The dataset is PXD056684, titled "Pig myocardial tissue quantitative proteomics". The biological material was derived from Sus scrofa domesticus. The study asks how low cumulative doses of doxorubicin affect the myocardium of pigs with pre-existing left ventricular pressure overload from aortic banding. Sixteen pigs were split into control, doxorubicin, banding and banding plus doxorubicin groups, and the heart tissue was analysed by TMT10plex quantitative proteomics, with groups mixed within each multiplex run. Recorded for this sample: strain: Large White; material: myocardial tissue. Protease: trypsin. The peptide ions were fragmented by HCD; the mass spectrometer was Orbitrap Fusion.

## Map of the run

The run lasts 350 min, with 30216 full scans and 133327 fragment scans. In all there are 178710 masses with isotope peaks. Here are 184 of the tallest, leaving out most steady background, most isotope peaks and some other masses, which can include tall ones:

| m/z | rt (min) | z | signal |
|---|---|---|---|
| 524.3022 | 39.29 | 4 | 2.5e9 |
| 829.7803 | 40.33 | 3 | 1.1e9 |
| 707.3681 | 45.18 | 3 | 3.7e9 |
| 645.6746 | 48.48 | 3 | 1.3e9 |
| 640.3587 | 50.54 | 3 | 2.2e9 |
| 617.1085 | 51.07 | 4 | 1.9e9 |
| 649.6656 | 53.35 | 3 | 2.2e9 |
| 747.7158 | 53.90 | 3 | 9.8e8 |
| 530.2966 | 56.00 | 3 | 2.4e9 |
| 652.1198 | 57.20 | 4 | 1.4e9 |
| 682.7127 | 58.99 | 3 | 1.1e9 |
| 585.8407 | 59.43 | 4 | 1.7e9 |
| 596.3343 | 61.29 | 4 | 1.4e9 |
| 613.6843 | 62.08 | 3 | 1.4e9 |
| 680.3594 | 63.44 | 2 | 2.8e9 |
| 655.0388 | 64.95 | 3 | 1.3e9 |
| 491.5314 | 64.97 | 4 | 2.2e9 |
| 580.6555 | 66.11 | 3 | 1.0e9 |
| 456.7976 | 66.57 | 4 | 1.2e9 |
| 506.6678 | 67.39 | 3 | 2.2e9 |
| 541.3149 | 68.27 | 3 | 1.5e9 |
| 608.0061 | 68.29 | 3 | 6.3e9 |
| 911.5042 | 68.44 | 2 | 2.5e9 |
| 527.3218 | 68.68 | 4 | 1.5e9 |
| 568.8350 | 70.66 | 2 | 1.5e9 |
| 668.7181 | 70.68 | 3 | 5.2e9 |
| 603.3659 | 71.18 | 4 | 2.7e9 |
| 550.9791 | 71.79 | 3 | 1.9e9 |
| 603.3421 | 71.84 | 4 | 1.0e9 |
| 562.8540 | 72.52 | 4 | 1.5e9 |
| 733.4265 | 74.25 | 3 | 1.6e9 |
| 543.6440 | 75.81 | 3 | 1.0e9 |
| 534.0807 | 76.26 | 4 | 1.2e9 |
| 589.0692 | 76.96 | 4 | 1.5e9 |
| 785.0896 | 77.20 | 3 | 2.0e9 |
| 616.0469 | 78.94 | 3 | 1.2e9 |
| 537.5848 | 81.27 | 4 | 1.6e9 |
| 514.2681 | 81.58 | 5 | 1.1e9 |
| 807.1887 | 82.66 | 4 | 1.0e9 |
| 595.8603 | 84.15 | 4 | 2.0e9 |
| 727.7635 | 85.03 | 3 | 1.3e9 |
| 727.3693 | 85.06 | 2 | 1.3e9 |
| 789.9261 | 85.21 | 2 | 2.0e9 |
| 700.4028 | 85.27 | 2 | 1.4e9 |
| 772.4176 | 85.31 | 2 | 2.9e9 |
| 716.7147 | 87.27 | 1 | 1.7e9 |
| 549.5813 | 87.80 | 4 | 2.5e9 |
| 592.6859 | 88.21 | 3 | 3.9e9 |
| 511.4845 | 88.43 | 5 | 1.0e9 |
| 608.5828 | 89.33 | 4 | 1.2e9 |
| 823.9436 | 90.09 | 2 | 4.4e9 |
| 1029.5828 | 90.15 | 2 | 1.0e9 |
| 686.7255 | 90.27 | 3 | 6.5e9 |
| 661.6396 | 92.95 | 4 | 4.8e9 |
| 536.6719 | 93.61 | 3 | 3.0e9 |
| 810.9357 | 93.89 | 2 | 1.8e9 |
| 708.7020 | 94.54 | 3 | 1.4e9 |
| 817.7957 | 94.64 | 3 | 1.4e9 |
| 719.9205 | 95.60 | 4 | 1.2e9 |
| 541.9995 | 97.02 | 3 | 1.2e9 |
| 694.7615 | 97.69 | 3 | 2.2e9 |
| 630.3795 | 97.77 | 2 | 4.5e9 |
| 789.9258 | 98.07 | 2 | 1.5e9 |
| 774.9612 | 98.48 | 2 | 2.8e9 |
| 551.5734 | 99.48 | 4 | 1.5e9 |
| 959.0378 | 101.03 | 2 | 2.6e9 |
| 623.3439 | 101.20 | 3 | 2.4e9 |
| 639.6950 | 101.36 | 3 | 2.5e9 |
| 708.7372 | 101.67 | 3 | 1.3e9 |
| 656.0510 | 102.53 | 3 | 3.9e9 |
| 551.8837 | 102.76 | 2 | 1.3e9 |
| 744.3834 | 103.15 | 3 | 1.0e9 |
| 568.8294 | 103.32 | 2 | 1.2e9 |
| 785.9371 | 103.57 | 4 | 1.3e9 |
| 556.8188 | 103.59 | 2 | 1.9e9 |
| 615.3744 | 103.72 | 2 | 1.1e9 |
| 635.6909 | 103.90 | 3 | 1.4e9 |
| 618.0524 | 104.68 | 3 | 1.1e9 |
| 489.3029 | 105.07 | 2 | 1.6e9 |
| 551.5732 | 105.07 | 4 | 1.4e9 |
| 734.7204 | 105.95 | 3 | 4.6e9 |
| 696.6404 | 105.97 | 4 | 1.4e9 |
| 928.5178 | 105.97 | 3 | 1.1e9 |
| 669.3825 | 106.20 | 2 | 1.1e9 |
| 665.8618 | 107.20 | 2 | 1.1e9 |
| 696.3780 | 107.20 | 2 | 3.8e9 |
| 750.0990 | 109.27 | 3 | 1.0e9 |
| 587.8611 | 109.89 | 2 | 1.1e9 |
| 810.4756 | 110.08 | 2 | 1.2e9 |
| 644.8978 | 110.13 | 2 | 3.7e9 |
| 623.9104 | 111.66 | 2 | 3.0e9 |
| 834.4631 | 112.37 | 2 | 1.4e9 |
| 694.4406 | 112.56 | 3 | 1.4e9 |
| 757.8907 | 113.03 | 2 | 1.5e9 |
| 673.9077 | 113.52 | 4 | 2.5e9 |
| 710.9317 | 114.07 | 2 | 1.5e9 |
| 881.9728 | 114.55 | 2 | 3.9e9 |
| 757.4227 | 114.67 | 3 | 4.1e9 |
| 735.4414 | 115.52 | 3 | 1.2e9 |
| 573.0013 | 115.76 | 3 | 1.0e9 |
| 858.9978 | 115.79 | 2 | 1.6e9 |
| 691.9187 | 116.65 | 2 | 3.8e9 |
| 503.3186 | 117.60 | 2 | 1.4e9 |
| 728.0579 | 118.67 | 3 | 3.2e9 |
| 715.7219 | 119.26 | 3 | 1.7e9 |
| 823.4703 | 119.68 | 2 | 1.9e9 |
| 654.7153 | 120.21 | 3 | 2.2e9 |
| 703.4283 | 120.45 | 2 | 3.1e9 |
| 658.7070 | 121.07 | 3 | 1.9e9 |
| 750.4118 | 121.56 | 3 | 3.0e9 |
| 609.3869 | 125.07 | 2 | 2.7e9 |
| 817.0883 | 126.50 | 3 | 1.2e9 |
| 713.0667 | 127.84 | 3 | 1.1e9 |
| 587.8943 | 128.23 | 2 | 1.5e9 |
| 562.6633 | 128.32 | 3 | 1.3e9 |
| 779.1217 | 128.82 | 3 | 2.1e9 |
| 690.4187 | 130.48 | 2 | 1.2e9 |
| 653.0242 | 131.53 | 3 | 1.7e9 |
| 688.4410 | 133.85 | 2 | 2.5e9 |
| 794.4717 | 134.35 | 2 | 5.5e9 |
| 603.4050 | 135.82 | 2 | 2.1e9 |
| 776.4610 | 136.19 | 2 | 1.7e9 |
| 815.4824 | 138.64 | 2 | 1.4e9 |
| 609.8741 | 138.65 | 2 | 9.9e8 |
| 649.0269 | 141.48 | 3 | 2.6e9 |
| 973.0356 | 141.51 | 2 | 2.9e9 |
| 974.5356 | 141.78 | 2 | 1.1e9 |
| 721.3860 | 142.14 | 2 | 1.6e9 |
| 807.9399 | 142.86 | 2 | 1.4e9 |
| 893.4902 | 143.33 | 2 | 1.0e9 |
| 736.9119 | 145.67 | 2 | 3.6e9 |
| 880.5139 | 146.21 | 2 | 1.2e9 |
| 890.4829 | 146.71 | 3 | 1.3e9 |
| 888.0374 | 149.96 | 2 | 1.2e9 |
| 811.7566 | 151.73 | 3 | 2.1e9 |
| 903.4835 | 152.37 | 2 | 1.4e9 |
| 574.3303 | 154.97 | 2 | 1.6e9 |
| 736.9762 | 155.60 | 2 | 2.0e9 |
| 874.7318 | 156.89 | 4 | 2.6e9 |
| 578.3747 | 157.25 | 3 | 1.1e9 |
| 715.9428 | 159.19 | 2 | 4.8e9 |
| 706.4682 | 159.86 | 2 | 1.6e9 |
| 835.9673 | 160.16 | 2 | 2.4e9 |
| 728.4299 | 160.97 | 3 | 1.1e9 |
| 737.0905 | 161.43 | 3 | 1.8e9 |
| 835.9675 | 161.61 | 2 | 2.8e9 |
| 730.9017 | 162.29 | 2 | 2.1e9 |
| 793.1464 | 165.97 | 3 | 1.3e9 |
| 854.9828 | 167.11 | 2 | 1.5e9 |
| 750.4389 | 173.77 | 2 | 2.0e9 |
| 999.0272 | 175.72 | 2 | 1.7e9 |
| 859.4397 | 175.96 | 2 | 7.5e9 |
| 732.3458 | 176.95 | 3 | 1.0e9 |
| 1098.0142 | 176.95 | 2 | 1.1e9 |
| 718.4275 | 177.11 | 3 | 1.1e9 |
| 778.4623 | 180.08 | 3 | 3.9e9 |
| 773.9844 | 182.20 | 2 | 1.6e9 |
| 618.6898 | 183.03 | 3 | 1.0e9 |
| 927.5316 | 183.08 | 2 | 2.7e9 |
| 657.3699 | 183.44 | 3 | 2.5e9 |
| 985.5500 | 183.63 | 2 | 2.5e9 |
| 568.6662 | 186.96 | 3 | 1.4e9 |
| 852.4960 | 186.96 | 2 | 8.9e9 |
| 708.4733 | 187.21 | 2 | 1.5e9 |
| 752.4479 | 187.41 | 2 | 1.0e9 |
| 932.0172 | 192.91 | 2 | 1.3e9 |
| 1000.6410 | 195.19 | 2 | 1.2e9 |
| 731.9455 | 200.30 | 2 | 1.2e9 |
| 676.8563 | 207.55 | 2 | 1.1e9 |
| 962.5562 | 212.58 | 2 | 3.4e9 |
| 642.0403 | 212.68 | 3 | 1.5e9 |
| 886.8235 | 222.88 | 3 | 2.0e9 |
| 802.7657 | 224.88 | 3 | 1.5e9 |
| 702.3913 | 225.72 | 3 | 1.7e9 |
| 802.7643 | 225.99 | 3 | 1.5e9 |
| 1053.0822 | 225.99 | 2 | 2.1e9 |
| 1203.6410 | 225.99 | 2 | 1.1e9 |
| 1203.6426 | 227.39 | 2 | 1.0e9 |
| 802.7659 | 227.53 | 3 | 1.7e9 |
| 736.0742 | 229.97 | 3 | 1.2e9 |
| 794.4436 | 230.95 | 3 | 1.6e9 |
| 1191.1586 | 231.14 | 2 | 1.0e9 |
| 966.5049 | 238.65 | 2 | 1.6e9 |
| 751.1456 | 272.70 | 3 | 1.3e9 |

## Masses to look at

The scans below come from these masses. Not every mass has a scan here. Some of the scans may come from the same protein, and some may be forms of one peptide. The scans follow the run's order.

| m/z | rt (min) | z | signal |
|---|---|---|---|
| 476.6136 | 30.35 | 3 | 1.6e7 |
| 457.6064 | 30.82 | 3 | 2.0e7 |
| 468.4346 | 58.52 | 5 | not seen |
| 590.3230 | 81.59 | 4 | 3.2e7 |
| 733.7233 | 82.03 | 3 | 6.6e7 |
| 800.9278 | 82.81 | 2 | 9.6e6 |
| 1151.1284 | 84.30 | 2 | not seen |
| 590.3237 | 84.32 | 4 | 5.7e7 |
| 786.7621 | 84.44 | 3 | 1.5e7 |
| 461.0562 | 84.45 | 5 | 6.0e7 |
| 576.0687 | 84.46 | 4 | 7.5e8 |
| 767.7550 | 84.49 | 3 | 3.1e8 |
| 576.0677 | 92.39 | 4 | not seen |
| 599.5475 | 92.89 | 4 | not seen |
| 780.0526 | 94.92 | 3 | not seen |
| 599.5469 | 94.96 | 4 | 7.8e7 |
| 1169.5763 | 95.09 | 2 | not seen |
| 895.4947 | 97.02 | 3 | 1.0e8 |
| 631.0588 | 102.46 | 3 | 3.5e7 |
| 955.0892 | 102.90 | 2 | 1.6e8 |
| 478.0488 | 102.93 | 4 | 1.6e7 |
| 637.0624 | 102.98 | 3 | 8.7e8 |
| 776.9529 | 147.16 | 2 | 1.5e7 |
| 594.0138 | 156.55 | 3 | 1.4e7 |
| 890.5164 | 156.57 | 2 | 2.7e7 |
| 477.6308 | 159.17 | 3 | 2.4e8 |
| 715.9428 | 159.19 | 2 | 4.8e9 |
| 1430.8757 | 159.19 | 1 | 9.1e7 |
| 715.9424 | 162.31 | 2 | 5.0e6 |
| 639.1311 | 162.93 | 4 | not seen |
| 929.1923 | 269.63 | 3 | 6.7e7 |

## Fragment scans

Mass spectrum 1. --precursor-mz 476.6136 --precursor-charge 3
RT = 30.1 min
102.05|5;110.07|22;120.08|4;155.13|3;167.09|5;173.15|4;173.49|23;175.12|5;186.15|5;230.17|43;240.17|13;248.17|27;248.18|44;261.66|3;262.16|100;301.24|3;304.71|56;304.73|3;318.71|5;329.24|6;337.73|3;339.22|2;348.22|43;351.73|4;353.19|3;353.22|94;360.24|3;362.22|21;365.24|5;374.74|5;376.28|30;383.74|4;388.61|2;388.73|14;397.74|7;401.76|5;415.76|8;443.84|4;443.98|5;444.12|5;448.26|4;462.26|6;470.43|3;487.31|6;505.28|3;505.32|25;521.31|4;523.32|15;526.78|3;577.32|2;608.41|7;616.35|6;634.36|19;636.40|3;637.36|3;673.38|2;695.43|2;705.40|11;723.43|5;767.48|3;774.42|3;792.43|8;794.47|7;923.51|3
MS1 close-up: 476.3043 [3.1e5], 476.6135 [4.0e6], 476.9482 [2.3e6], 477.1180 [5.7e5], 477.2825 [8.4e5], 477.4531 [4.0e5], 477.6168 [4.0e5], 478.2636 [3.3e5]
Top hit: [+229.1629]-VH[+57.0215]LSAEEK[+229.1629]
Reliability: probable, 90%
What each peak is:
immonium E 102.05
immonium H 110.07
cleaved tag 230.17
b2^2 262.16
a1 301.24
b3^2 318.71
b1 329.24
b4-H2O^2 353.22
b4^2 362.22
y1 376.28
b5-H2O^2 388.73
b5^2 397.74
b6^2 462.26
y2-H2O 487.31
y2 505.32
b2 523.32
b7^2 526.78
a3 608.41
y3-H2O 616.35
y3 634.36
b3 636.40
a4 695.43
y4 705.40
b4 723.43
y5-H2O 774.42
y5 792.43
b5 794.47
b6 923.51

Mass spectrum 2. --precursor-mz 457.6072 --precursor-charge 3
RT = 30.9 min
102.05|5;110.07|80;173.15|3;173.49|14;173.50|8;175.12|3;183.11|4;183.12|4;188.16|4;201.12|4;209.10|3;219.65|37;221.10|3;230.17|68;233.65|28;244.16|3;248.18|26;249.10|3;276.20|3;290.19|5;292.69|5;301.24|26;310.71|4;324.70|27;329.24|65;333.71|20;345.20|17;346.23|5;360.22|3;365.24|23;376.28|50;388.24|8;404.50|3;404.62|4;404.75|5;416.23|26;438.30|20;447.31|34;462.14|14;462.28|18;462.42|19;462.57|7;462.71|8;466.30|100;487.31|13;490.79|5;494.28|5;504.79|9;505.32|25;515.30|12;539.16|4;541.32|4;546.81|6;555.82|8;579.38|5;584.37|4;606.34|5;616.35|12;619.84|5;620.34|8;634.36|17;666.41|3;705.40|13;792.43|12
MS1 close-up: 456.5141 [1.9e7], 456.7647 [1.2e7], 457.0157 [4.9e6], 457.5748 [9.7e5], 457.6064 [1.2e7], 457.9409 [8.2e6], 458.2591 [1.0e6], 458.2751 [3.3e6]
Relative to scan 1, this peptide measures about 57.02 Da lighter. The peaks in common include scan 1's b1, y1, y2, y3, y4 and y5. Shifted by that mass, divided by the ion's charge: that scan's b2 to 466.30, b2^2 to 233.65, b3 to 579.38, b3^2 to 290.19, b4 to 666.41.
Top hit: [+229.1629]-VHLSAEEK[+229.1629]
Reliability: secure, 99%
What each peak is:
immonium E 102.05
immonium H 110.07
int. LS-H2O 183.11
int. LS 201.12
cleaved tag 230.17
b2^2 233.65
y2-H2O^2 244.16
b3^2 290.19
a1 301.24
b4-H2O^2 324.70
b1 329.24
b4^2 333.71
b5-H2O^2 360.22
y1 376.28
a2 438.30
b2 466.30
y2-H2O 487.31
y2 505.32
b3 579.38
y3-H2O 616.35
y3 634.36
b4 666.41
y4 705.40
y5 792.43

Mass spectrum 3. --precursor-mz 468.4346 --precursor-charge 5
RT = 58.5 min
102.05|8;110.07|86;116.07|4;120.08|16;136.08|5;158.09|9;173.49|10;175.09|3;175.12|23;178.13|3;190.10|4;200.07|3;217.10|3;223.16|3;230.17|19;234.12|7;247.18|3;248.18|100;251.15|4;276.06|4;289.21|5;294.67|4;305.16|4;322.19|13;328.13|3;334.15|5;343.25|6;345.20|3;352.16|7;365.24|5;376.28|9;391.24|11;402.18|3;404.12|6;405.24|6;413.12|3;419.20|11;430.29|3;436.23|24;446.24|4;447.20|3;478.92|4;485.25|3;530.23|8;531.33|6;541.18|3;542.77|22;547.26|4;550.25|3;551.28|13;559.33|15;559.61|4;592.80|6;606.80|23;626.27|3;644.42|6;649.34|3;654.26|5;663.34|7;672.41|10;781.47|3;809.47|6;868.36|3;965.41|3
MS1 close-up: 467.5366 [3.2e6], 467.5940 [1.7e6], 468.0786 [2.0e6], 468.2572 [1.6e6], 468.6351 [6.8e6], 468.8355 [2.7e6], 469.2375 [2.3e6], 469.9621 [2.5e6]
Top hit: [+229.1629]-LSELHC[+57.0215]DQLHVDPENFR
Reliability: secure, 99%
What each peak is:
immonium E 102.05
immonium H 110.07
immonium F 120.08
y1-NH3 158.09
y1 175.12
int. LH-CO 223.16
cleaved tag 230.17
int. LH 251.15
int. C[+57.0215]D 276.06
y2-NH3 305.16
y2 322.19
b1 343.25
int. HVD 352.16
int. C[+57.0215]DQ 404.12
b5^2 405.24
int. HC[+57.0215]D 413.12
y3-NH3 419.20
b2 430.29
y3 436.23
b6^2 485.25
a3 531.33
int. HC[+57.0215]DQ 541.18
b7^2 542.77
y4-H2O 547.26
b3 559.33
b12^3 559.61
b8^2 606.80
a4 644.42
b9^2 663.34
b4 672.41
a5 781.47
b5 809.47

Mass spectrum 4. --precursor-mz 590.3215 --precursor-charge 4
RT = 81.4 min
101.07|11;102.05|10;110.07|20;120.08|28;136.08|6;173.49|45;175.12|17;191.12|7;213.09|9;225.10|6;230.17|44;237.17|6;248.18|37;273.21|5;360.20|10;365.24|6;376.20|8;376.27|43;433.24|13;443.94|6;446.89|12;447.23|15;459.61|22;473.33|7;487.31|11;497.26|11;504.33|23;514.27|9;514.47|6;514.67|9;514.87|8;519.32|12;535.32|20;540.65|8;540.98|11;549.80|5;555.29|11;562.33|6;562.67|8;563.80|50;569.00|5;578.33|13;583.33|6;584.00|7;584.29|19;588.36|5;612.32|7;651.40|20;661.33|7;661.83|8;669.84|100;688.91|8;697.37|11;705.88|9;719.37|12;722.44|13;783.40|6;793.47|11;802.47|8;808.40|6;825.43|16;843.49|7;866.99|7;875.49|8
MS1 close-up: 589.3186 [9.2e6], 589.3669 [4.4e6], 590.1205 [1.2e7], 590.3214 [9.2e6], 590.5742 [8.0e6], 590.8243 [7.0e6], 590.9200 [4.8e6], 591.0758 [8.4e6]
Top hit: [+229.1629]-RLGH[+57.0215]DFNPDVQAAFQK[+229.1629]
Reliability: favoured, 70%
What each peak is:
immonium Q 101.07
immonium H 110.07
immonium F 120.08
int. PD 213.09
cleaved tag 230.17
b7^3 376.20
y1 376.27
b5^2 433.24
b9^3 446.89
b9^3 M+1 447.23
y2-NH3 487.31
y2 504.33
b7-NH3^2 555.29
b7^2 563.80
b8^2 612.32
y3 651.40
b9-NH3^2 661.33
b9-NH3^2 M+1 661.83
b9^2 669.84
b10^2 719.37
y4 722.44
b11^2 783.40
y5 793.47

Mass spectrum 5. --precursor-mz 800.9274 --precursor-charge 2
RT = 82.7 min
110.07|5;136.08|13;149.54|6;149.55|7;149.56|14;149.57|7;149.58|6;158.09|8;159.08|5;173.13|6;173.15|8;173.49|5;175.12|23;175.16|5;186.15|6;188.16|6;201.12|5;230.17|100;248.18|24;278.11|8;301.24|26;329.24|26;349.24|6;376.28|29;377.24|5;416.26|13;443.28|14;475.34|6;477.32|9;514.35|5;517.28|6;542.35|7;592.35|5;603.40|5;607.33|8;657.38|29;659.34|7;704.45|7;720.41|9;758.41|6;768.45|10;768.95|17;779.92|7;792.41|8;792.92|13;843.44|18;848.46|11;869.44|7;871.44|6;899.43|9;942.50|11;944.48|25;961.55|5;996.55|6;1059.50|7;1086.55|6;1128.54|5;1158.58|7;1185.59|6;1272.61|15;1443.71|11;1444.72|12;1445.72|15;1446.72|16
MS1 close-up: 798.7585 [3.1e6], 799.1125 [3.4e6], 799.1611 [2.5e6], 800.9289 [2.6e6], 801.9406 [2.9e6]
Top hit: [+229.1629]-VNVDE[+57.0215]VGGEALGR
Reliability: probable, 90%
What each peak is:
y1-NH3 158.09
y1 175.12
cleaved tag 230.17
a1 301.24
b1 329.24
y4 416.26
b2 443.28
a3 514.35
b3 542.35
b4 657.38
y7 659.34
y8 758.41
precursor-NH3^2 792.41
precursor-NH3^2 M+1 792.92
b5 843.44
b6 942.50
y9 944.48
y10 1059.50
y11 1158.58
b9 1185.59
y12 1272.61

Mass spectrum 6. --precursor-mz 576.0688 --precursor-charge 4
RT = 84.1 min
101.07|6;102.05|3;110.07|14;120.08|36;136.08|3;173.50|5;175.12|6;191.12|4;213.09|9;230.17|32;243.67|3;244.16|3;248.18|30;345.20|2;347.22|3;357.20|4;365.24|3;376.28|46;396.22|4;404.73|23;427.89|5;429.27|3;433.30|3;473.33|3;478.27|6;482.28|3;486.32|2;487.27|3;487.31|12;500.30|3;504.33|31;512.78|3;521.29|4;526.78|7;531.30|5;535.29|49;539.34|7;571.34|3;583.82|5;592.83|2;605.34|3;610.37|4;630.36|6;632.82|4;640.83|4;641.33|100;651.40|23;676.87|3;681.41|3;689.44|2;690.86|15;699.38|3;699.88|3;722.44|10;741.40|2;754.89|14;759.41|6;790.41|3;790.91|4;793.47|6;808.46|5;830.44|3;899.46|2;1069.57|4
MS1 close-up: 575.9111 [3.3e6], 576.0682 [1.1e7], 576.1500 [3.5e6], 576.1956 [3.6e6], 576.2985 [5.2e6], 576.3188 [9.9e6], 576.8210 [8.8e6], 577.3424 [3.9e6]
Top hit: [+229.1629]-RLGHDFNPDVQAAFQK[+229.1629]
Reliability: secure, 99%
What each peak is:
immonium Q 101.07
immonium H 110.07
immonium F 120.08
int. PD 213.09
cleaved tag 230.17
y2-NH3^2 244.16
b4^2 347.22
b7^3 357.20
y1 376.28
b5-NH3^2 396.22
b5^2 404.73
b9^3 427.89
b6^2 478.27
y2-H2O 486.32
y2-NH3 487.31
y2 504.33
b7-NH3^2 526.78
b7^2 535.29
b8^2 583.82
b9-NH3^2 632.82
b9^2 641.33
y3 651.40
b10^2 690.86
y4 722.44
b11^2 754.89
b12^2 790.41
b12^2 M+1 790.91
y5 793.47
b5 808.46
b14^2 899.46
b7 1069.57

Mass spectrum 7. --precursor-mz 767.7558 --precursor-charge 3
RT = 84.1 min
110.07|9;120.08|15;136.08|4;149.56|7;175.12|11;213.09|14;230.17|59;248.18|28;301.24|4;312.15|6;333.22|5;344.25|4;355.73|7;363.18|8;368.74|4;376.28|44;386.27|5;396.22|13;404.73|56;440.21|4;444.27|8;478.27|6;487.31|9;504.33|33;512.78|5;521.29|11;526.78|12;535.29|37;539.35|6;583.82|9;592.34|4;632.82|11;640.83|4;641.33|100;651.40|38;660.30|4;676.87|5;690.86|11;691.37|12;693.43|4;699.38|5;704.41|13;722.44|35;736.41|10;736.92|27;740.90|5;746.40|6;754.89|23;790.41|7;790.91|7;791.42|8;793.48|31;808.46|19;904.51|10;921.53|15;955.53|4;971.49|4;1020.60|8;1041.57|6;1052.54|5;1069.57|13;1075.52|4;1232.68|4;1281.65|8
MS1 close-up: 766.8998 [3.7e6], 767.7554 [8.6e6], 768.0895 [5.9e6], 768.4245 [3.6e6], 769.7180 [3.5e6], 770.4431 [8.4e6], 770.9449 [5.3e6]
The same neutral mass as scan 6, at another charge and at about the same time. The peaks in common include that scan's b10^2, b11^2, b12^2, y1, y2, y3, y4 and y5.
Top hit: [+229.1629]-RLGHDFNPDVQAAFQK[+229.1629]
Reliability: secure, 99%
What each peak is:
immonium H 110.07
immonium F 120.08
int. PD 213.09
cleaved tag 230.17
int. PDV 312.15
y1 376.28
b1 386.27
b5-NH3^2 396.22
b5^2 404.73
int. PDVQ 440.21
b6^2 478.27
y2-NH3 487.31
y2 504.33
b7-NH3^2 526.78
b7^2 535.29
b3-NH3 539.35
b8^2 583.82
b9-NH3^2 632.82
b9^2 641.33
y3 651.40
b10^2 690.86
b10^2 M+1 691.37
b4 693.43
y4 722.44
b11^2 754.89
b12^2 790.41
b12^2 M+1 790.91
b12^2 M+2 791.42
y5 793.48
b5 808.46
y6-NH3 904.51
y6 921.53
b6 955.53
y7 1020.60
a7 1041.57
b7-NH3 1052.54
b7 1069.57
y9 1232.68
b9 1281.65

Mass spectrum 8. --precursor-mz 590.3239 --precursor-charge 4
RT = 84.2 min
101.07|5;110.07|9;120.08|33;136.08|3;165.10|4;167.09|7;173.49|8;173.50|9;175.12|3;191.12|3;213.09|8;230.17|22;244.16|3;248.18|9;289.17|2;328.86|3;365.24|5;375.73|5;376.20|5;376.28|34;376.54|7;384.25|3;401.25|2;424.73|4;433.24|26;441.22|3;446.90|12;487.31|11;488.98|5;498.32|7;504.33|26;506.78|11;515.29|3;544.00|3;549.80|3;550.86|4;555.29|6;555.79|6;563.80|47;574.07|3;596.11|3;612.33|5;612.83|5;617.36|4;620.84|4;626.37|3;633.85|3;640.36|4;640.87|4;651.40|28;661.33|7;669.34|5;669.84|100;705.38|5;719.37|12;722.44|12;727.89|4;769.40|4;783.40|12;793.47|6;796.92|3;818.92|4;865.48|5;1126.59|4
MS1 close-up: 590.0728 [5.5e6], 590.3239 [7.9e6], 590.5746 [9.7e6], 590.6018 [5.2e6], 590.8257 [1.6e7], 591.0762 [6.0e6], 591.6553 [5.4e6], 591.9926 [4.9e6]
Relative to scan 6, this peptide measures about 57.02 Da heavier. Shared peaks include that scan's y1, y2, y3, y4 and y5. Shifted by that mass, divided by the ion's charge: scan 6's b4^2 to 375.73, b5 to 865.48, b5^2 to 433.24, b6^2 to 506.78, b7 to 1126.59.
Top hit: [+229.1629]-RLGH[+57.0215]DFNPDVQAAFQK[+229.1629]
Reliability: favoured, 70%
What each peak is:
immonium Q 101.07
immonium H 110.07
immonium F 120.08
int. PD 213.09
cleaved tag 230.17
y2-NH3^2 244.16
b5^3 289.17
b4^2 375.73
b7^3 376.20
y1 376.28
b7^3 M+1 376.54
b5-NH3^2 424.73
b5^2 433.24
b9^3 446.90
y2-NH3 487.31
y2 504.33
b6^2 506.78
b7-NH3^2 555.29
b7-NH3^2 M+1 555.79
b7^2 563.80
b8^2 612.33
b8^2 M+1 612.83
y3 651.40
b9-NH3^2 661.33
b9^2 669.84
b10^2 719.37
y4 722.44
b11^2 783.40
y5 793.47
b12^2 818.92
b5 865.48
b7 1126.59

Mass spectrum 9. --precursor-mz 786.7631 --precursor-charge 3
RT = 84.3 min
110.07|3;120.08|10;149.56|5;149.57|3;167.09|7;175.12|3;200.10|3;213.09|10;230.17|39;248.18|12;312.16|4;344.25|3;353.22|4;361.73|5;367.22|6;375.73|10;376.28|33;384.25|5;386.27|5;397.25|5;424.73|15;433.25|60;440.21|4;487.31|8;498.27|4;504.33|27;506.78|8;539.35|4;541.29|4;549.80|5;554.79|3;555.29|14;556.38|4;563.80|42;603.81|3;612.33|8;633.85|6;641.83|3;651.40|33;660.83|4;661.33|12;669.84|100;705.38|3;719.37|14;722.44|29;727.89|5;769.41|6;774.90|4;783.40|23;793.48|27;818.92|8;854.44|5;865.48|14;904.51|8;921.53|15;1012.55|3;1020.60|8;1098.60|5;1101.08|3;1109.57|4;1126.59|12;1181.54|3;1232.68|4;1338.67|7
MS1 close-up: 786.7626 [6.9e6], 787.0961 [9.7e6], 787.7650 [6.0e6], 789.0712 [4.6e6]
Against scan 6, this peptide measures about 57.02 Da heavier. Shared peaks include scan 6's y1, y2, y3, y4 and y5. Shifted by that mass, divided by the ion's charge: scan 6's b4^2 to 375.73, b5 to 865.48, b5^2 to 433.25, b6^2 to 506.78, b7 to 1126.59.
Top hit: [+229.1629]-RLGH[+57.0215]DFNPDVQAAFQK[+229.1629]
Reliability: favoured, 75%
What each peak is:
immonium H 110.07
immonium F 120.08
int. QA 200.10
int. PD 213.09
cleaved tag 230.17
int. PDV 312.16
b4-NH3^2 367.22
b4^2 375.73
y1 376.28
b1 386.27
b5-NH3^2 424.73
b5^2 433.25
int. PDVQ 440.21
y2-NH3 487.31
b6-NH3^2 498.27
y2 504.33
b6^2 506.78
b3-NH3 539.35
b7-H2O^2 554.79
b7-NH3^2 555.29
b3 556.38
b7^2 563.80
b8-NH3^2 603.81
b8^2 612.33
y3 651.40
b9-H2O^2 660.83
b9-NH3^2 661.33
b9^2 669.84
b10^2 719.37
y4 722.44
b11-NH3^2 774.90
b11^2 783.40
y5 793.48
b12^2 818.92
b13^2 854.44
b5 865.48
y6-NH3 904.51
y6 921.53
b6 1012.55
y7 1020.60
a7 1098.60
b7-NH3 1109.57
b7 1126.59
y9 1232.68
b9 1338.67

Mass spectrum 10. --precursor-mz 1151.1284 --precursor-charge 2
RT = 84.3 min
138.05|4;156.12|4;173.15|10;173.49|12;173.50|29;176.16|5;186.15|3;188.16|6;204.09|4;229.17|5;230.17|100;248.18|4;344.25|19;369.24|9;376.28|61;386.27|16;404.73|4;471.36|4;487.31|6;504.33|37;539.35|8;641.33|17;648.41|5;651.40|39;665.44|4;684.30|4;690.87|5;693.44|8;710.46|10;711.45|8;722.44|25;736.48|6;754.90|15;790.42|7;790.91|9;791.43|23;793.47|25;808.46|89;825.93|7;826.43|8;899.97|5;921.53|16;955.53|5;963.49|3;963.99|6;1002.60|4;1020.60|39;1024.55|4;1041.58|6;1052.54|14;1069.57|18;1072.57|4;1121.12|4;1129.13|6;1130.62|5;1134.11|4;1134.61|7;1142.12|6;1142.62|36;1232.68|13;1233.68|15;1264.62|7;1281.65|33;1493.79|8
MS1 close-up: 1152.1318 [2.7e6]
Same neutral mass as scan 7, at another charge and at about the same time. Shared peaks include scan 7's y1, y2, y3, y4, y5, y6, y7 and y9.
Top hit: [+229.1629]-RLGHDFNPDVQAAFQK[+229.1629]
Reliability: secure, 99%
What each peak is:
cleaved tag 230.17
y1 376.28
b1 386.27
a2 471.36
y2-NH3 487.31
y2 504.33
b3-NH3 539.35
b9^2 641.33
y3 651.40
a4 665.44
b10^2 690.87
b4 693.44
y4 722.44
b11^2 754.90
b12^2 790.42
b12^2 M+1 790.91
b5-NH3 791.43
y5 793.47
b5 808.46
b13^2 825.93
b13^2 M+1 826.43
y6 921.53
b6 955.53
b15^2 963.49
b15^2 M+1 963.99
y7 1020.60
a7 1041.58
b7-NH3 1052.54
b7 1069.57
precursor-H2O^2 1142.12
precursor-NH3^2 1142.62
y9 1232.68
y9 M+1 1233.68
b9-NH3 1264.62
b9 1281.65
y11 1493.79

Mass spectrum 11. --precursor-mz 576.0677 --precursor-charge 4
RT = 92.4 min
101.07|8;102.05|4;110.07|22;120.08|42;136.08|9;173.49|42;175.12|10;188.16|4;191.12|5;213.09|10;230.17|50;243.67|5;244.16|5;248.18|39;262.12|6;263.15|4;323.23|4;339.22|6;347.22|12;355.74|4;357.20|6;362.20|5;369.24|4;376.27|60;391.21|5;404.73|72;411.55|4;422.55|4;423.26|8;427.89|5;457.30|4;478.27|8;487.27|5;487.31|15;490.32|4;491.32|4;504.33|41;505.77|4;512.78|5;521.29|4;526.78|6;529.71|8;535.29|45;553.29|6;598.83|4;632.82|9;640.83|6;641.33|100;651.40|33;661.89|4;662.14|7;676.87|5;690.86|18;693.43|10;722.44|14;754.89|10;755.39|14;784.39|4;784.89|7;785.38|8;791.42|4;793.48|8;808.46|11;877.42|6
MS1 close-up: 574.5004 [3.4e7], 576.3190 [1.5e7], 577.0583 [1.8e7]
Same neutral mass as scan 10, at another charge, but 8 min later. Recurring here: scan 10's b9^2, b10^2, b11^2, y1, y2, y3, y4 and y5.
Top hit: [+229.1629]-RLGHDFNPDVQAAFQK[+229.1629]
Reliability: secure, 99%
What each peak is:
immonium Q 101.07
immonium H 110.07
immonium F 120.08
int. PD 213.09
cleaved tag 230.17
y2-NH3^2 244.16
int. FN 262.12
b4^2 347.22
b7^3 357.20
y1 376.27
b5^2 404.73
b9^3 427.89
b6^2 478.27
y2-NH3 487.31
y2 504.33
b7-NH3^2 526.78
b7^2 535.29
b9-NH3^2 632.82
b9^2 641.33
y3 651.40
b10^2 690.86
b4 693.43
y4 722.44
b11^2 754.89
b11^2 M+1 755.39
y5 793.48
b5 808.46

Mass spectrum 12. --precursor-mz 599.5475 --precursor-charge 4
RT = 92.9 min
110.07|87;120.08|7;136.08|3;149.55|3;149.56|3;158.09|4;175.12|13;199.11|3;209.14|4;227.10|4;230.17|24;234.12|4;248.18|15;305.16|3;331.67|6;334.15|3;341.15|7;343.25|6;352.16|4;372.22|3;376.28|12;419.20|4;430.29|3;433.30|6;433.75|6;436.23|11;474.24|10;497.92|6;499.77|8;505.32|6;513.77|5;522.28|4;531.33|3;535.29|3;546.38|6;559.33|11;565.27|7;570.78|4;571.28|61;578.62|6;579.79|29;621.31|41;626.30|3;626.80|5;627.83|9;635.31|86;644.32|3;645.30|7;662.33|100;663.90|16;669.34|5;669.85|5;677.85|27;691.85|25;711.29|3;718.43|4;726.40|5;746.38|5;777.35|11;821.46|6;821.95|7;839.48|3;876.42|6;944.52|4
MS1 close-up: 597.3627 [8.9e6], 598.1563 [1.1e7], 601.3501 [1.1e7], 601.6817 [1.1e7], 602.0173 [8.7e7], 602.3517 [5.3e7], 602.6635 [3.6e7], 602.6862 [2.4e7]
Against scan 3, this peptide measures about 57.02 Da heavier. The peaks in common include scan 3's b1, b2, b3, y1 and y3. Shifted by that mass, divided by the ion's charge: that scan's b5^2 to 433.75, b6^2 to 513.77, b7^2 to 571.28, b8^2 to 635.31, b9^2 to 691.85.
Top hit: [+229.1629]-LSELH[+57.0215]C[+57.0215]DQLHVDPENFR
Reliability: favoured, 75%
What each peak is:
immonium H 110.07
immonium F 120.08
y1-NH3 158.09
y1 175.12
int. PE-CO 199.11
int. PE 227.10
cleaved tag 230.17
y2-NH3 305.16
y5^2 331.67
int. PEN 341.15
b1 343.25
int. HVD 352.16
y3-NH3 419.20
b2 430.29
b5^2 433.75
y3 436.23
b6^2 513.77
a3 531.33
b3 559.33
y4 565.27
b7^2 571.28
b12^3 578.62
b8-H2O^2 626.30
b8-NH3^2 626.80
b8^2 635.31
y5-H2O 644.32
y5-NH3 645.30
y5 662.33
b9^2 691.85
y6 777.35
y7 876.42

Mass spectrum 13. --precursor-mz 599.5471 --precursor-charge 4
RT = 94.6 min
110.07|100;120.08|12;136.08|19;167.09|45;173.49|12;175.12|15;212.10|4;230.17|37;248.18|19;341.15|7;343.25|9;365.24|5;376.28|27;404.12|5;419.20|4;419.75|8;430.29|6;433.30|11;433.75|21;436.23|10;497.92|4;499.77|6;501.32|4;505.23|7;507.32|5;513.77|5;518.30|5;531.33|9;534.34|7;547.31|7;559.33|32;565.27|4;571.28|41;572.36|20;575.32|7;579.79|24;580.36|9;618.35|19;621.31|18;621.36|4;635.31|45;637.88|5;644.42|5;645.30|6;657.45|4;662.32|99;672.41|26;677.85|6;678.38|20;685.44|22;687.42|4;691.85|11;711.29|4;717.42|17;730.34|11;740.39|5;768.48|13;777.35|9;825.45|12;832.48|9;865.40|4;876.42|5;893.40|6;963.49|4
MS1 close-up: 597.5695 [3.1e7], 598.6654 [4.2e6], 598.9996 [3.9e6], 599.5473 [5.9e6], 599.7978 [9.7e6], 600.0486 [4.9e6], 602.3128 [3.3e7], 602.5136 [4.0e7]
Compared with scan 3, the neutral mass is about 57.02 Da heavier. Shared peaks include that scan's b1, b2, b3, b4, y1 and y3. Moved by the same mass, divided by the ion's charge: that scan's b5^2 to 433.75, b6^2 to 513.77, b7^2 to 571.28, b8^2 to 635.31, b9^2 to 691.85.
Top hit: [+229.1629]-LSELH[+57.0215]C[+57.0215]DQLHVDPENFR
Reliability: probable, 90%
What each peak is:
immonium H 110.07
immonium F 120.08
y1 175.12
cleaved tag 230.17
int. PEN 341.15
b1 343.25
int. C[+57.0215]DQ 404.12
y3-NH3 419.20
b2 430.29
b5^2 433.75
y3 436.23
b6^2 513.77
a3 531.33
b3 559.33
y4 565.27
b7^2 571.28
b8^2 635.31
a4 644.42
y5-NH3 645.30
y5 662.32
b4 672.41
b9^2 691.85
y6 777.35
y7 876.42

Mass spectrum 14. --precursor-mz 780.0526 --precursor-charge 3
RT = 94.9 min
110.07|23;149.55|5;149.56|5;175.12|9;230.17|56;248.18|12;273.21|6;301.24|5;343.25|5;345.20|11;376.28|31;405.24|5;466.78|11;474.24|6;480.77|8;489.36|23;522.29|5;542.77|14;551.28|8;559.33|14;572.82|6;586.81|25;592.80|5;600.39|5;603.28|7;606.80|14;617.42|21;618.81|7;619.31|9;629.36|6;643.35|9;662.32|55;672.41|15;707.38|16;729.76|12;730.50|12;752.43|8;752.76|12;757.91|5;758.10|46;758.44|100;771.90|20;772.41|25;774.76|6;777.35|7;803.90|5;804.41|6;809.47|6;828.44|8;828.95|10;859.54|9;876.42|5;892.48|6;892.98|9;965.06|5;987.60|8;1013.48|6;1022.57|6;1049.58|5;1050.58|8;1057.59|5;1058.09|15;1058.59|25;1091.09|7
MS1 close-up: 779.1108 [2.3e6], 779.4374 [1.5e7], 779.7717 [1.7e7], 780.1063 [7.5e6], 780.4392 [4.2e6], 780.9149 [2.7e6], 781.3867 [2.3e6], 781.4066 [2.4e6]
The same neutral mass as scan 3, in a different charge state, but 36 min later. Shared peaks include that scan's b1, b3, b4, b5, b5^2, b7^2, b8^2 and y1.
Top hit: [+229.1629]-LSELHC[+57.0215]DQLHVDPENFR
Reliability: secure, 99%
What each peak is:
immonium H 110.07
y1 175.12
cleaved tag 230.17
b1 343.25
b5^2 405.24
b7^2 542.77
b3 559.33
b8^2 606.80
y10-H2O^2 618.81
y10-H2O^2 M+1 619.31
y5 662.32
b4 672.41
y6 777.35
b5 809.47
y7 876.42
y8 1013.48
Likely interfering peptide: [+229.1629]-DEEK[+229.1629]M[+15.9949]ELQEIQLK[+229.1629] (3+, m/z 779.44): y1 376.28, b2 474.24, y2 489.36, b3 603.28, y3 617.42, y4 730.50, y5 859.54, y6 987.60

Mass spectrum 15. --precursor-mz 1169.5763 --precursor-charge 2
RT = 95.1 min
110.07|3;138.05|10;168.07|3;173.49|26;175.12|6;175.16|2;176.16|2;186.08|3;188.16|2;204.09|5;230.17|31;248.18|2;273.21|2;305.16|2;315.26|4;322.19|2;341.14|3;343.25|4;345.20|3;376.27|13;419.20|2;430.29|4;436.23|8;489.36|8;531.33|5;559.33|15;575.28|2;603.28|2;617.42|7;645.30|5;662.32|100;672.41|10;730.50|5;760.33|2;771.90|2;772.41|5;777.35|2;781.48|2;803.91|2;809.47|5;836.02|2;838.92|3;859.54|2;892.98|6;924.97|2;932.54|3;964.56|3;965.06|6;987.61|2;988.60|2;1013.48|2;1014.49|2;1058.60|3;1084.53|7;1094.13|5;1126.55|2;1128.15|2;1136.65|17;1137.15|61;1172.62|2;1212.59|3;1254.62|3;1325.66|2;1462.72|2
The same neutral mass as scan 3, at another charge, but 37 min later. The peaks in common include scan 3's b1, b2, b3, b4, b5, y1, y2 and y3.
Top hit: [+229.1629]-LSELHC[+57.0215]DQLHVDPENFR
Reliability: secure, 99%
What each peak is:
immonium H 110.07
y1 175.12
cleaved tag 230.17
y2-NH3 305.16
a1 315.26
y2 322.19
int. PEN 341.14
b1 343.25
y3-NH3 419.20
b2 430.29
y3 436.23
a3 531.33
b3 559.33
y5-NH3 645.30
y5 662.32
b4 672.41
y6-NH3 760.33
y6 777.35
b5 809.47
b12^2 838.92
y8 1013.48
y8 M+1 1014.49
b7 1084.53
y9 1126.55
b8 1212.59
y10 1254.62
b9 1325.66
b10 1462.72
Likely interfering peptide: [+229.1629]-DEEK[+229.1629]M[+15.9949]ELQEIQLK[+229.1629] (2+, m/z 1168.65): y1 376.27, y2 489.36, b3 603.28, y3 617.42, y4 730.50, y5 859.54, y6 987.61

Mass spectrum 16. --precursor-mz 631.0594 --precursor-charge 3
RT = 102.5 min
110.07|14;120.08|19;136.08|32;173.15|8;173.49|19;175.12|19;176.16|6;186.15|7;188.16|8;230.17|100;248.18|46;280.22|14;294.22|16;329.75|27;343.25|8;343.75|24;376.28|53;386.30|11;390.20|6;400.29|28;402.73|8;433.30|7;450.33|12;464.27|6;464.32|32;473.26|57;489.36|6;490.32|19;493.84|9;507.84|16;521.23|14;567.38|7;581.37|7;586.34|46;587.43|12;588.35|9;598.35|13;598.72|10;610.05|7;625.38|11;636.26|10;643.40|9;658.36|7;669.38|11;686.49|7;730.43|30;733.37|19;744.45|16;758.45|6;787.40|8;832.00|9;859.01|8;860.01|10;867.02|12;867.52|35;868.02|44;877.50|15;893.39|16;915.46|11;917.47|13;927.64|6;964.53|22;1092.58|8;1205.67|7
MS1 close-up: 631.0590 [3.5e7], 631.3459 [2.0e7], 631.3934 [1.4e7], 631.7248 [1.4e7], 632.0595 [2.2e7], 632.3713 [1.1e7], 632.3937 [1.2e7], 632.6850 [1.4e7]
Top hit: [+229.1629]-K[+229.1629]VLQSFSD[-18.0106]GLK[+229.1629]
Reliability: probable, 85%
What each peak is:
immonium F 120.08
cleaved tag 230.17
b1^2 294.22
b2^2 343.75
y1 376.28
b3^2 400.29
b4^2 464.32
y2 489.36
b5^2 507.84
b6^2 581.37
b1 587.43
precursor-NH3^3 625.38
y4 643.40
b2 686.49
y5 730.43
b10^2 758.45
y6 877.50
b4 927.64
y7 964.53
y8 1092.58
y9 1205.67

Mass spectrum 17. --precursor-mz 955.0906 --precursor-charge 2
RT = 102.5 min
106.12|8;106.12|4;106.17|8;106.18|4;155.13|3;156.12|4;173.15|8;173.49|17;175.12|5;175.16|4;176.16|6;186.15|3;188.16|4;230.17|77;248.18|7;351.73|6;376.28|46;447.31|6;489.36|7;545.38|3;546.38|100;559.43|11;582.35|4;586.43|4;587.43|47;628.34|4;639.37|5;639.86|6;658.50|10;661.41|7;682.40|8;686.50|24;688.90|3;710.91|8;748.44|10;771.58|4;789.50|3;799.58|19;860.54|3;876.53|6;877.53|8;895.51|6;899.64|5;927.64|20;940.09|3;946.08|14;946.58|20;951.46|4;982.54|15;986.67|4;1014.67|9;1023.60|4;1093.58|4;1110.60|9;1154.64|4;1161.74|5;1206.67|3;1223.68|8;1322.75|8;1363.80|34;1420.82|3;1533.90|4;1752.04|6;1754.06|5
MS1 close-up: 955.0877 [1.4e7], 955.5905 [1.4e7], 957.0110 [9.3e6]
Relative to scan 16, this peptide measures about 18.01 Da heavier. Shared peaks include scan 16's b1, b2, b4, y1 and y2. Moved by the same mass: that scan's y4 to 661.41, y5 to 748.44, y6 to 895.51, y7 to 982.54, y8 to 1110.60.
Top hit: [+229.1629]-K[+229.1629]VLQSFSDGLK[+229.1629]
Reliability: secure, 99%
What each peak is:
cleaved tag 230.17
y1 376.28
y2 489.36
y3 546.38
a1 559.43
b1 587.43
a2 658.50
y4 661.41
b8^2 682.40
b2 686.50
b9^2 710.91
y5 748.44
a3 771.58
b3 799.58
y6 895.51
a4 899.64
b4 927.64
precursor-H2O^2 946.08
precursor-NH3^2 946.58
y7 982.54
a5 986.67
b5 1014.67
y8-NH3 1093.58
y8 1110.60
b6 1161.74
y9 1223.68
y10 1322.75
b8 1363.80
b9 1420.82
b10 1533.90

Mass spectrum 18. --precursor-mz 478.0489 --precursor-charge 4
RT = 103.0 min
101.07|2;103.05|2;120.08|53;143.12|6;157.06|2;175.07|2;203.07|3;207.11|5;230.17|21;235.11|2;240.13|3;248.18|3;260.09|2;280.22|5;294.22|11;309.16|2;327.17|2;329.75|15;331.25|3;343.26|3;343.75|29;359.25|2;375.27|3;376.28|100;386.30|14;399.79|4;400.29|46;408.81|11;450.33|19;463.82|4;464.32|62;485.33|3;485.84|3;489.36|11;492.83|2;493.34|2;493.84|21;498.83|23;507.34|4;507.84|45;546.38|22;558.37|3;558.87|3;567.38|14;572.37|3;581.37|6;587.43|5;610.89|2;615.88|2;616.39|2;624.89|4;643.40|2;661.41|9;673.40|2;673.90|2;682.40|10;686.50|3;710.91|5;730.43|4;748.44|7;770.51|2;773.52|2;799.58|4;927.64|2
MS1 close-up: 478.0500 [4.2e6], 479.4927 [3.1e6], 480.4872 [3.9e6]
The same neutral mass as scan 17, at another charge and at about the same time. The peaks in common include scan 17's b4, b8^2, b9^2, y1, y2, y3, y4 and y5.
Top hit: [+229.1629]-K[+229.1629]VLQSFSDGLK[+229.1629]
Reliability: secure, 99%
What each peak is:
immonium Q 101.07
immonium F 120.08
int. SD-CO 175.07
int. SD 203.07
int. SF-CO 207.11
cleaved tag 230.17
int. SF 235.11
int. SDG 260.09
b1^2 294.22
b2^2 343.75
y1-NH3 359.25
y1 376.28
b3^2 400.29
b4^2 464.32
y2 489.36
b5-H2O^2 498.83
b5^2 507.84
y3 546.38
b6-H2O^2 572.37
b6^2 581.37
b1 587.43
b7-H2O^2 615.88
b7-H2O^2 M+1 616.39
b7^2 624.89
y4-H2O 643.40
y4 661.41
b8-H2O^2 673.40
b8-H2O^2 M+1 673.90
b8^2 682.40
b2 686.50
b9^2 710.91
y5-H2O 730.43
y5 748.44
b3 799.58
b4 927.64

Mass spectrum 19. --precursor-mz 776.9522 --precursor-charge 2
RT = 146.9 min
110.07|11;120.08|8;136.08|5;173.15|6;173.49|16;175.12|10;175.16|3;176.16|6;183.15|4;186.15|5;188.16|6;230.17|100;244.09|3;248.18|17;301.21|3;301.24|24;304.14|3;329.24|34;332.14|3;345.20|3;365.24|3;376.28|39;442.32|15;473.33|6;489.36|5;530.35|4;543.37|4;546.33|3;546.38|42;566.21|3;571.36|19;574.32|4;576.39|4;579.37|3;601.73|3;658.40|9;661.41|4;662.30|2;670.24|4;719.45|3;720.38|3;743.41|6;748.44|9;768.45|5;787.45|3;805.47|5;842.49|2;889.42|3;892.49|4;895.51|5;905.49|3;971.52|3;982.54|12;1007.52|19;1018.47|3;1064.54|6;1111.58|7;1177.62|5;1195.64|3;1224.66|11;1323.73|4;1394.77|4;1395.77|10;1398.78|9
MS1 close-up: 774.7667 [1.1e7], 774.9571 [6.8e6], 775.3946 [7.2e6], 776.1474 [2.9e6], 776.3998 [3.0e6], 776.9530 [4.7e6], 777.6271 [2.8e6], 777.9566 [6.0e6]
Against scan 18, this peptide measures about 356.28 Da lighter. The peaks in common include scan 18's y1, y2, y3, y4 and y5. Shifted by that mass: that scan's b4 to 571.36 (b3 here).
Top hit: [+229.1629]-VLQ[+0.9840]SFSDGLK[+229.1629]
Reliability: secure, 99%
What each peak is:
immonium F 120.08
cleaved tag 230.17
a1 301.24
b1 329.24
y1 376.28
b2 442.32
y2 489.36
a3 543.37
y3 546.38
b3 571.36
b4 658.40
y4 661.41
y5 748.44
precursor-NH3^2 768.45
b5-H2O 787.45
b5 805.47
y6 895.51
y7 982.54
b7 1007.52
b8 1064.54
y8 1111.58
b9 1177.62
y9 1224.66

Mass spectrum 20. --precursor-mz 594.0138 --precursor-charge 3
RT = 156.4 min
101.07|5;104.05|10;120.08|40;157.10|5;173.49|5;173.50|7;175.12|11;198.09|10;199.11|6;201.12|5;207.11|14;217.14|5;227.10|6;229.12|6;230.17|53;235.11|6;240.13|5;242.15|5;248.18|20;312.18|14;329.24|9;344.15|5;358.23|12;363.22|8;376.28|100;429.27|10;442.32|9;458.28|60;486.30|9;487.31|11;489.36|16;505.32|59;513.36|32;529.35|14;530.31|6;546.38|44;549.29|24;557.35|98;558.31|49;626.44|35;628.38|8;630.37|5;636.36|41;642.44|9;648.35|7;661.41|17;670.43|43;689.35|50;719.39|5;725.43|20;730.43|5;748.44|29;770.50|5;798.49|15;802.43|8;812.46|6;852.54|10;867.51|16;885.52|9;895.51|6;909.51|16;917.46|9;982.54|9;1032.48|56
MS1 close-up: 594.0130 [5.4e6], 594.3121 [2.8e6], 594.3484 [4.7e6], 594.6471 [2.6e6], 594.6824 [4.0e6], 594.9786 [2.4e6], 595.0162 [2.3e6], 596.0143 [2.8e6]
Compared with scan 18, the neutral mass is about 129.15 Da lighter. Recurring here: that scan's y1, y2, y3, y4 and y5. Moved by the same mass: that scan's b1 to 458.28, b2 to 557.35, b3 to 670.43, b4 to 798.49.
Top hit: [+229.1629]-K[+100.0160]VLQSFSDGLK[+229.1629]
Reliability: probable, 90%
What each peak is:
immonium Q 101.07
immonium F 120.08
int. SF-CO 207.11
cleaved tag 230.17
int. SF 235.11
int. LQ 242.15
y1 376.28
b1 458.28
y2 489.36
a2 529.35
y3 546.38
b2 557.35
a3 642.44
y4 661.41
b3 670.43
y5-H2O 730.43
y5 748.44
a4 770.50
b4 798.49
b5-H2O 867.51
b5 885.52
y6 895.51
y7 982.54

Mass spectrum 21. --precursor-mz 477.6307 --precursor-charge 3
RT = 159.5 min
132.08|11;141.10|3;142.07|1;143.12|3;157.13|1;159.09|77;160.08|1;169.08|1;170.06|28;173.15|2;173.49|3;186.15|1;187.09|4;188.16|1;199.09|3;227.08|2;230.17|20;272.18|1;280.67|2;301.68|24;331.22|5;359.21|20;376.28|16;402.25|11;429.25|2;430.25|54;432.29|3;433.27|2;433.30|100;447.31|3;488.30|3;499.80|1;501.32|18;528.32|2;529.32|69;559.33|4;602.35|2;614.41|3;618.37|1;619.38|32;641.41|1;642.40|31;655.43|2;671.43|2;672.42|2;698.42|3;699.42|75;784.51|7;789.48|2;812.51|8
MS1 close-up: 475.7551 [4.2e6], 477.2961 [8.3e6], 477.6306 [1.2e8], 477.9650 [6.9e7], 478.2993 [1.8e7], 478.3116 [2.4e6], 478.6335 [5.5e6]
Top hit: [+229.1629]-EAVLGLWGK[+229.1629]
Reliability: secure, 99%
What each peak is:
immonium W 159.09
cleaved tag 230.17
y3-NH3^2 301.68
a1 331.22
b1 359.21
y1 376.28
a2 402.25
b2 430.25
y2 433.30
y7^2 501.32
b3 529.32
y3-NH3 602.35
a4 614.41
y3 619.38
b4 642.40
a5 671.43
b5 699.42
a6 784.51
y5 789.48
b6 812.51

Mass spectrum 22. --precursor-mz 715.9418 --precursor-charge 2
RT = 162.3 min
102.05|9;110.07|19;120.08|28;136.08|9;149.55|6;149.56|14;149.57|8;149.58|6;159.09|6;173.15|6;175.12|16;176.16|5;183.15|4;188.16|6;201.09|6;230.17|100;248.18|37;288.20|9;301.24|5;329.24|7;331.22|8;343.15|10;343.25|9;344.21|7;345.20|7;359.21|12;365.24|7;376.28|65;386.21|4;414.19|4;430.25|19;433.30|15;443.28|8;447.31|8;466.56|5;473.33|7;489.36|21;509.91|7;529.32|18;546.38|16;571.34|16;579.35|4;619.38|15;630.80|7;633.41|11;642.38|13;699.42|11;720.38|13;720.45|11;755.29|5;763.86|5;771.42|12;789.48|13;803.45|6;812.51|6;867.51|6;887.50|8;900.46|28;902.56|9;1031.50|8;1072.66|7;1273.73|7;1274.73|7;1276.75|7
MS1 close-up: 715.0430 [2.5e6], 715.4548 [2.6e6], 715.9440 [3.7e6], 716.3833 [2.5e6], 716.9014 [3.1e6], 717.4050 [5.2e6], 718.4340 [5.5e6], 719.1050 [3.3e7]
Same neutral mass as scan 21, at another charge, but 3 min later. The peaks in common include that scan's b2, b3, b5, b6, y1, y2, y3 and y5.
Top hit: [+229.1629]-EAVLGLWGK[+229.1629]
Reliability: secure, 99%
What each peak is:
immonium E 102.05
immonium W 159.09
cleaved tag 230.17
a1 331.22
b1 359.21
y1 376.28
b2 430.25
y2 433.30
b3 529.32
y3 619.38
b5 699.42
y5 789.48
b6 812.51
y6 902.56
y8 1072.66
Likely interfering peptide: [+229.1629]-NVQAEEM[+15.9949]VEFSSGLK[+229.1629] (3+, m/z 714.71): b2 443.28, y2 489.36, y3 546.38, b3 571.34, y4 633.41, b4 642.38, y5 720.45, b5 771.42, y6 867.51, b6 900.46

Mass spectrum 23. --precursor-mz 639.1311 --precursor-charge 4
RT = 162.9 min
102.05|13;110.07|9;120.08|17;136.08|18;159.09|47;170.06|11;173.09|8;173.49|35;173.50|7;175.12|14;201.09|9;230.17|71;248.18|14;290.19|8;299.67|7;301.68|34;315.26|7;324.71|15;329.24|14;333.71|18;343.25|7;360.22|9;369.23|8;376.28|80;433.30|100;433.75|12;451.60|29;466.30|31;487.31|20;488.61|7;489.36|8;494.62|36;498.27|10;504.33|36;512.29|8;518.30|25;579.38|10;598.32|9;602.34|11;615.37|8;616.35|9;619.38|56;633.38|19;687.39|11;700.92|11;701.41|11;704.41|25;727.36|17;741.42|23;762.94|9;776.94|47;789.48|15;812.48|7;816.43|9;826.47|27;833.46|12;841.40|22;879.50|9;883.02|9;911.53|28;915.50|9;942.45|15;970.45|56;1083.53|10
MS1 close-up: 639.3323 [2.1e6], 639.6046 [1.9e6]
Relative to scan 21, this peptide measures about 1122.63 Da heavier. The peaks in common include that scan's y1, y2, y3 and y5.
Top hit: [+229.1629]-VHLSAEEK[+229.1629]EAVLGLWGK[+229.1629]
Reliability: secure, 99%
What each peak is:
immonium E 102.05
immonium H 110.07
immonium W 159.09
int. AE-CO 173.09
int. AE 201.09
cleaved tag 230.17
b3^2 290.19
y3-NH3^2 301.68
b4-H2O^2 324.71
b1 329.24
b4^2 333.71
b5-H2O^2 360.22
b5^2 369.23
y1 376.28
y2 433.30
b6^2 433.75
b8^3 451.60
b2 466.30
int. EK[+229.1629] 487.31
b9^3 494.62
b7^2 498.27
b10^3 518.30
b3 579.38
int. EEK[+229.1629] 616.35
y3 619.38
int. AEEK[+229.1629] 687.39
b9^2 741.42
b10^2 776.94
y5 789.48
b11^2 826.47
b12^2 883.02
b13^2 911.53

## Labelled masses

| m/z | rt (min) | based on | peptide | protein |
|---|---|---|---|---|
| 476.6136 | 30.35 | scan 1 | [+229.1629]-VH[+57.0215]LSAEEK[+229.1629] | HBB (or a close relative) |
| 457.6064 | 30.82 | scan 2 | [+229.1629]-VHLSAEEK[+229.1629] | HBB (or a close relative) |
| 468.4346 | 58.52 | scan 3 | [+229.1629]-LSELHC[+57.0215]DQLHVDPENFR | HBB (or a close relative) |
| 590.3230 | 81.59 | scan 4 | [+229.1629]-RLGH[+57.0215]DFNPDVQAAFQK[+229.1629] (uncertain) | HBB (or a close relative), if the peptide is right |
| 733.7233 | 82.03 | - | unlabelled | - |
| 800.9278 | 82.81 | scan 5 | [+229.1629]-VNVDE[+57.0215]VGGEALGR | HBB (or a close relative) |
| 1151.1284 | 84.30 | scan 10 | [+229.1629]-RLGHDFNPDVQAAFQK[+229.1629] | HBB (or a close relative) |
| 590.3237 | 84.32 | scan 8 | [+229.1629]-RLGH[+57.0215]DFNPDVQAAFQK[+229.1629] (uncertain) | HBB (or a close relative), if the peptide is right |
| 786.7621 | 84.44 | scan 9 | [+229.1629]-RLGH[+57.0215]DFNPDVQAAFQK[+229.1629] (uncertain) | HBB (or a close relative), if the peptide is right |
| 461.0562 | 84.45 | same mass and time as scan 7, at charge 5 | [+229.1629]-RLGHDFNPDVQAAFQK[+229.1629] | HBB (or a close relative) |
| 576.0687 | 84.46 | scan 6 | [+229.1629]-RLGHDFNPDVQAAFQK[+229.1629] | HBB (or a close relative) |
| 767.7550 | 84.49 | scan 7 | [+229.1629]-RLGHDFNPDVQAAFQK[+229.1629] | HBB (or a close relative) |
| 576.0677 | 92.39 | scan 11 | [+229.1629]-RLGHDFNPDVQAAFQK[+229.1629] | HBB (or a close relative) |
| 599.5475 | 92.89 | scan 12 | [+229.1629]-LSELH[+57.0215]C[+57.0215]DQLHVDPENFR (uncertain) | HBB (or a close relative), if the peptide is right |
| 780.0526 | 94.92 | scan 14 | [+229.1629]-LSELHC[+57.0215]DQLHVDPENFR | HBB (or a close relative) |
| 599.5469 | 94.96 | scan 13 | [+229.1629]-LSELH[+57.0215]C[+57.0215]DQLHVDPENFR | HBB (or a close relative) |
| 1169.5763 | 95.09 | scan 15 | [+229.1629]-LSELHC[+57.0215]DQLHVDPENFR | HBB (or a close relative) |
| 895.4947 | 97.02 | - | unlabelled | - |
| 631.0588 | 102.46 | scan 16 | [+229.1629]-K[+229.1629]VLQSFSD[-18.0106]GLK[+229.1629] | HBB (or a close relative) |
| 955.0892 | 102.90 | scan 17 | [+229.1629]-K[+229.1629]VLQSFSDGLK[+229.1629] | HBB (or a close relative) |
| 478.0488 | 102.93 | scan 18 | [+229.1629]-K[+229.1629]VLQSFSDGLK[+229.1629] | HBB (or a close relative) |
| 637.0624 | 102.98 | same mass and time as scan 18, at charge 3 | [+229.1629]-K[+229.1629]VLQSFSDGLK[+229.1629] | HBB (or a close relative) |
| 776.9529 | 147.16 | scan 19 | [+229.1629]-VLQ[+0.9840]SFSDGLK[+229.1629] | HBB (or a close relative) |
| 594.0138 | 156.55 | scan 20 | [+229.1629]-K[+100.0160]VLQSFSDGLK[+229.1629] | HBB (or a close relative) |
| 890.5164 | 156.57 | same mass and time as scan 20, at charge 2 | [+229.1629]-K[+100.0160]VLQSFSDGLK[+229.1629] | HBB (or a close relative) |
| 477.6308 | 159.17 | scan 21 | [+229.1629]-EAVLGLWGK[+229.1629] | HBB (or a close relative) |
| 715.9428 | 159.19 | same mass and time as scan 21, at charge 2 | [+229.1629]-EAVLGLWGK[+229.1629] | HBB (or a close relative) |
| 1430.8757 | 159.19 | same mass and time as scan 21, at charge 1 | [+229.1629]-EAVLGLWGK[+229.1629] | HBB (or a close relative) |
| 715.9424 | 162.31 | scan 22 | [+229.1629]-EAVLGLWGK[+229.1629] | HBB (or a close relative) |
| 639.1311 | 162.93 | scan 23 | [+229.1629]-VHLSAEEK[+229.1629]EAVLGLWGK[+229.1629] | HBB (or a close relative) |
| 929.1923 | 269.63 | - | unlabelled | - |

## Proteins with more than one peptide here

- Scans 1, 2, 3, 5, 6, 7, 10, 11, 13, 14, 15, 16, 17, 18, 19, 20, 21, 22 and 23: 8 peptides of Hemoglobin subunit beta (HBB, P02067). These scans cover residues 2-31, 67-77, 89-105 and 118-133 of its 147 residues. 1 of the peptides could also come from a close relative. Scans 4, 8, 9 and 12 may belong here too.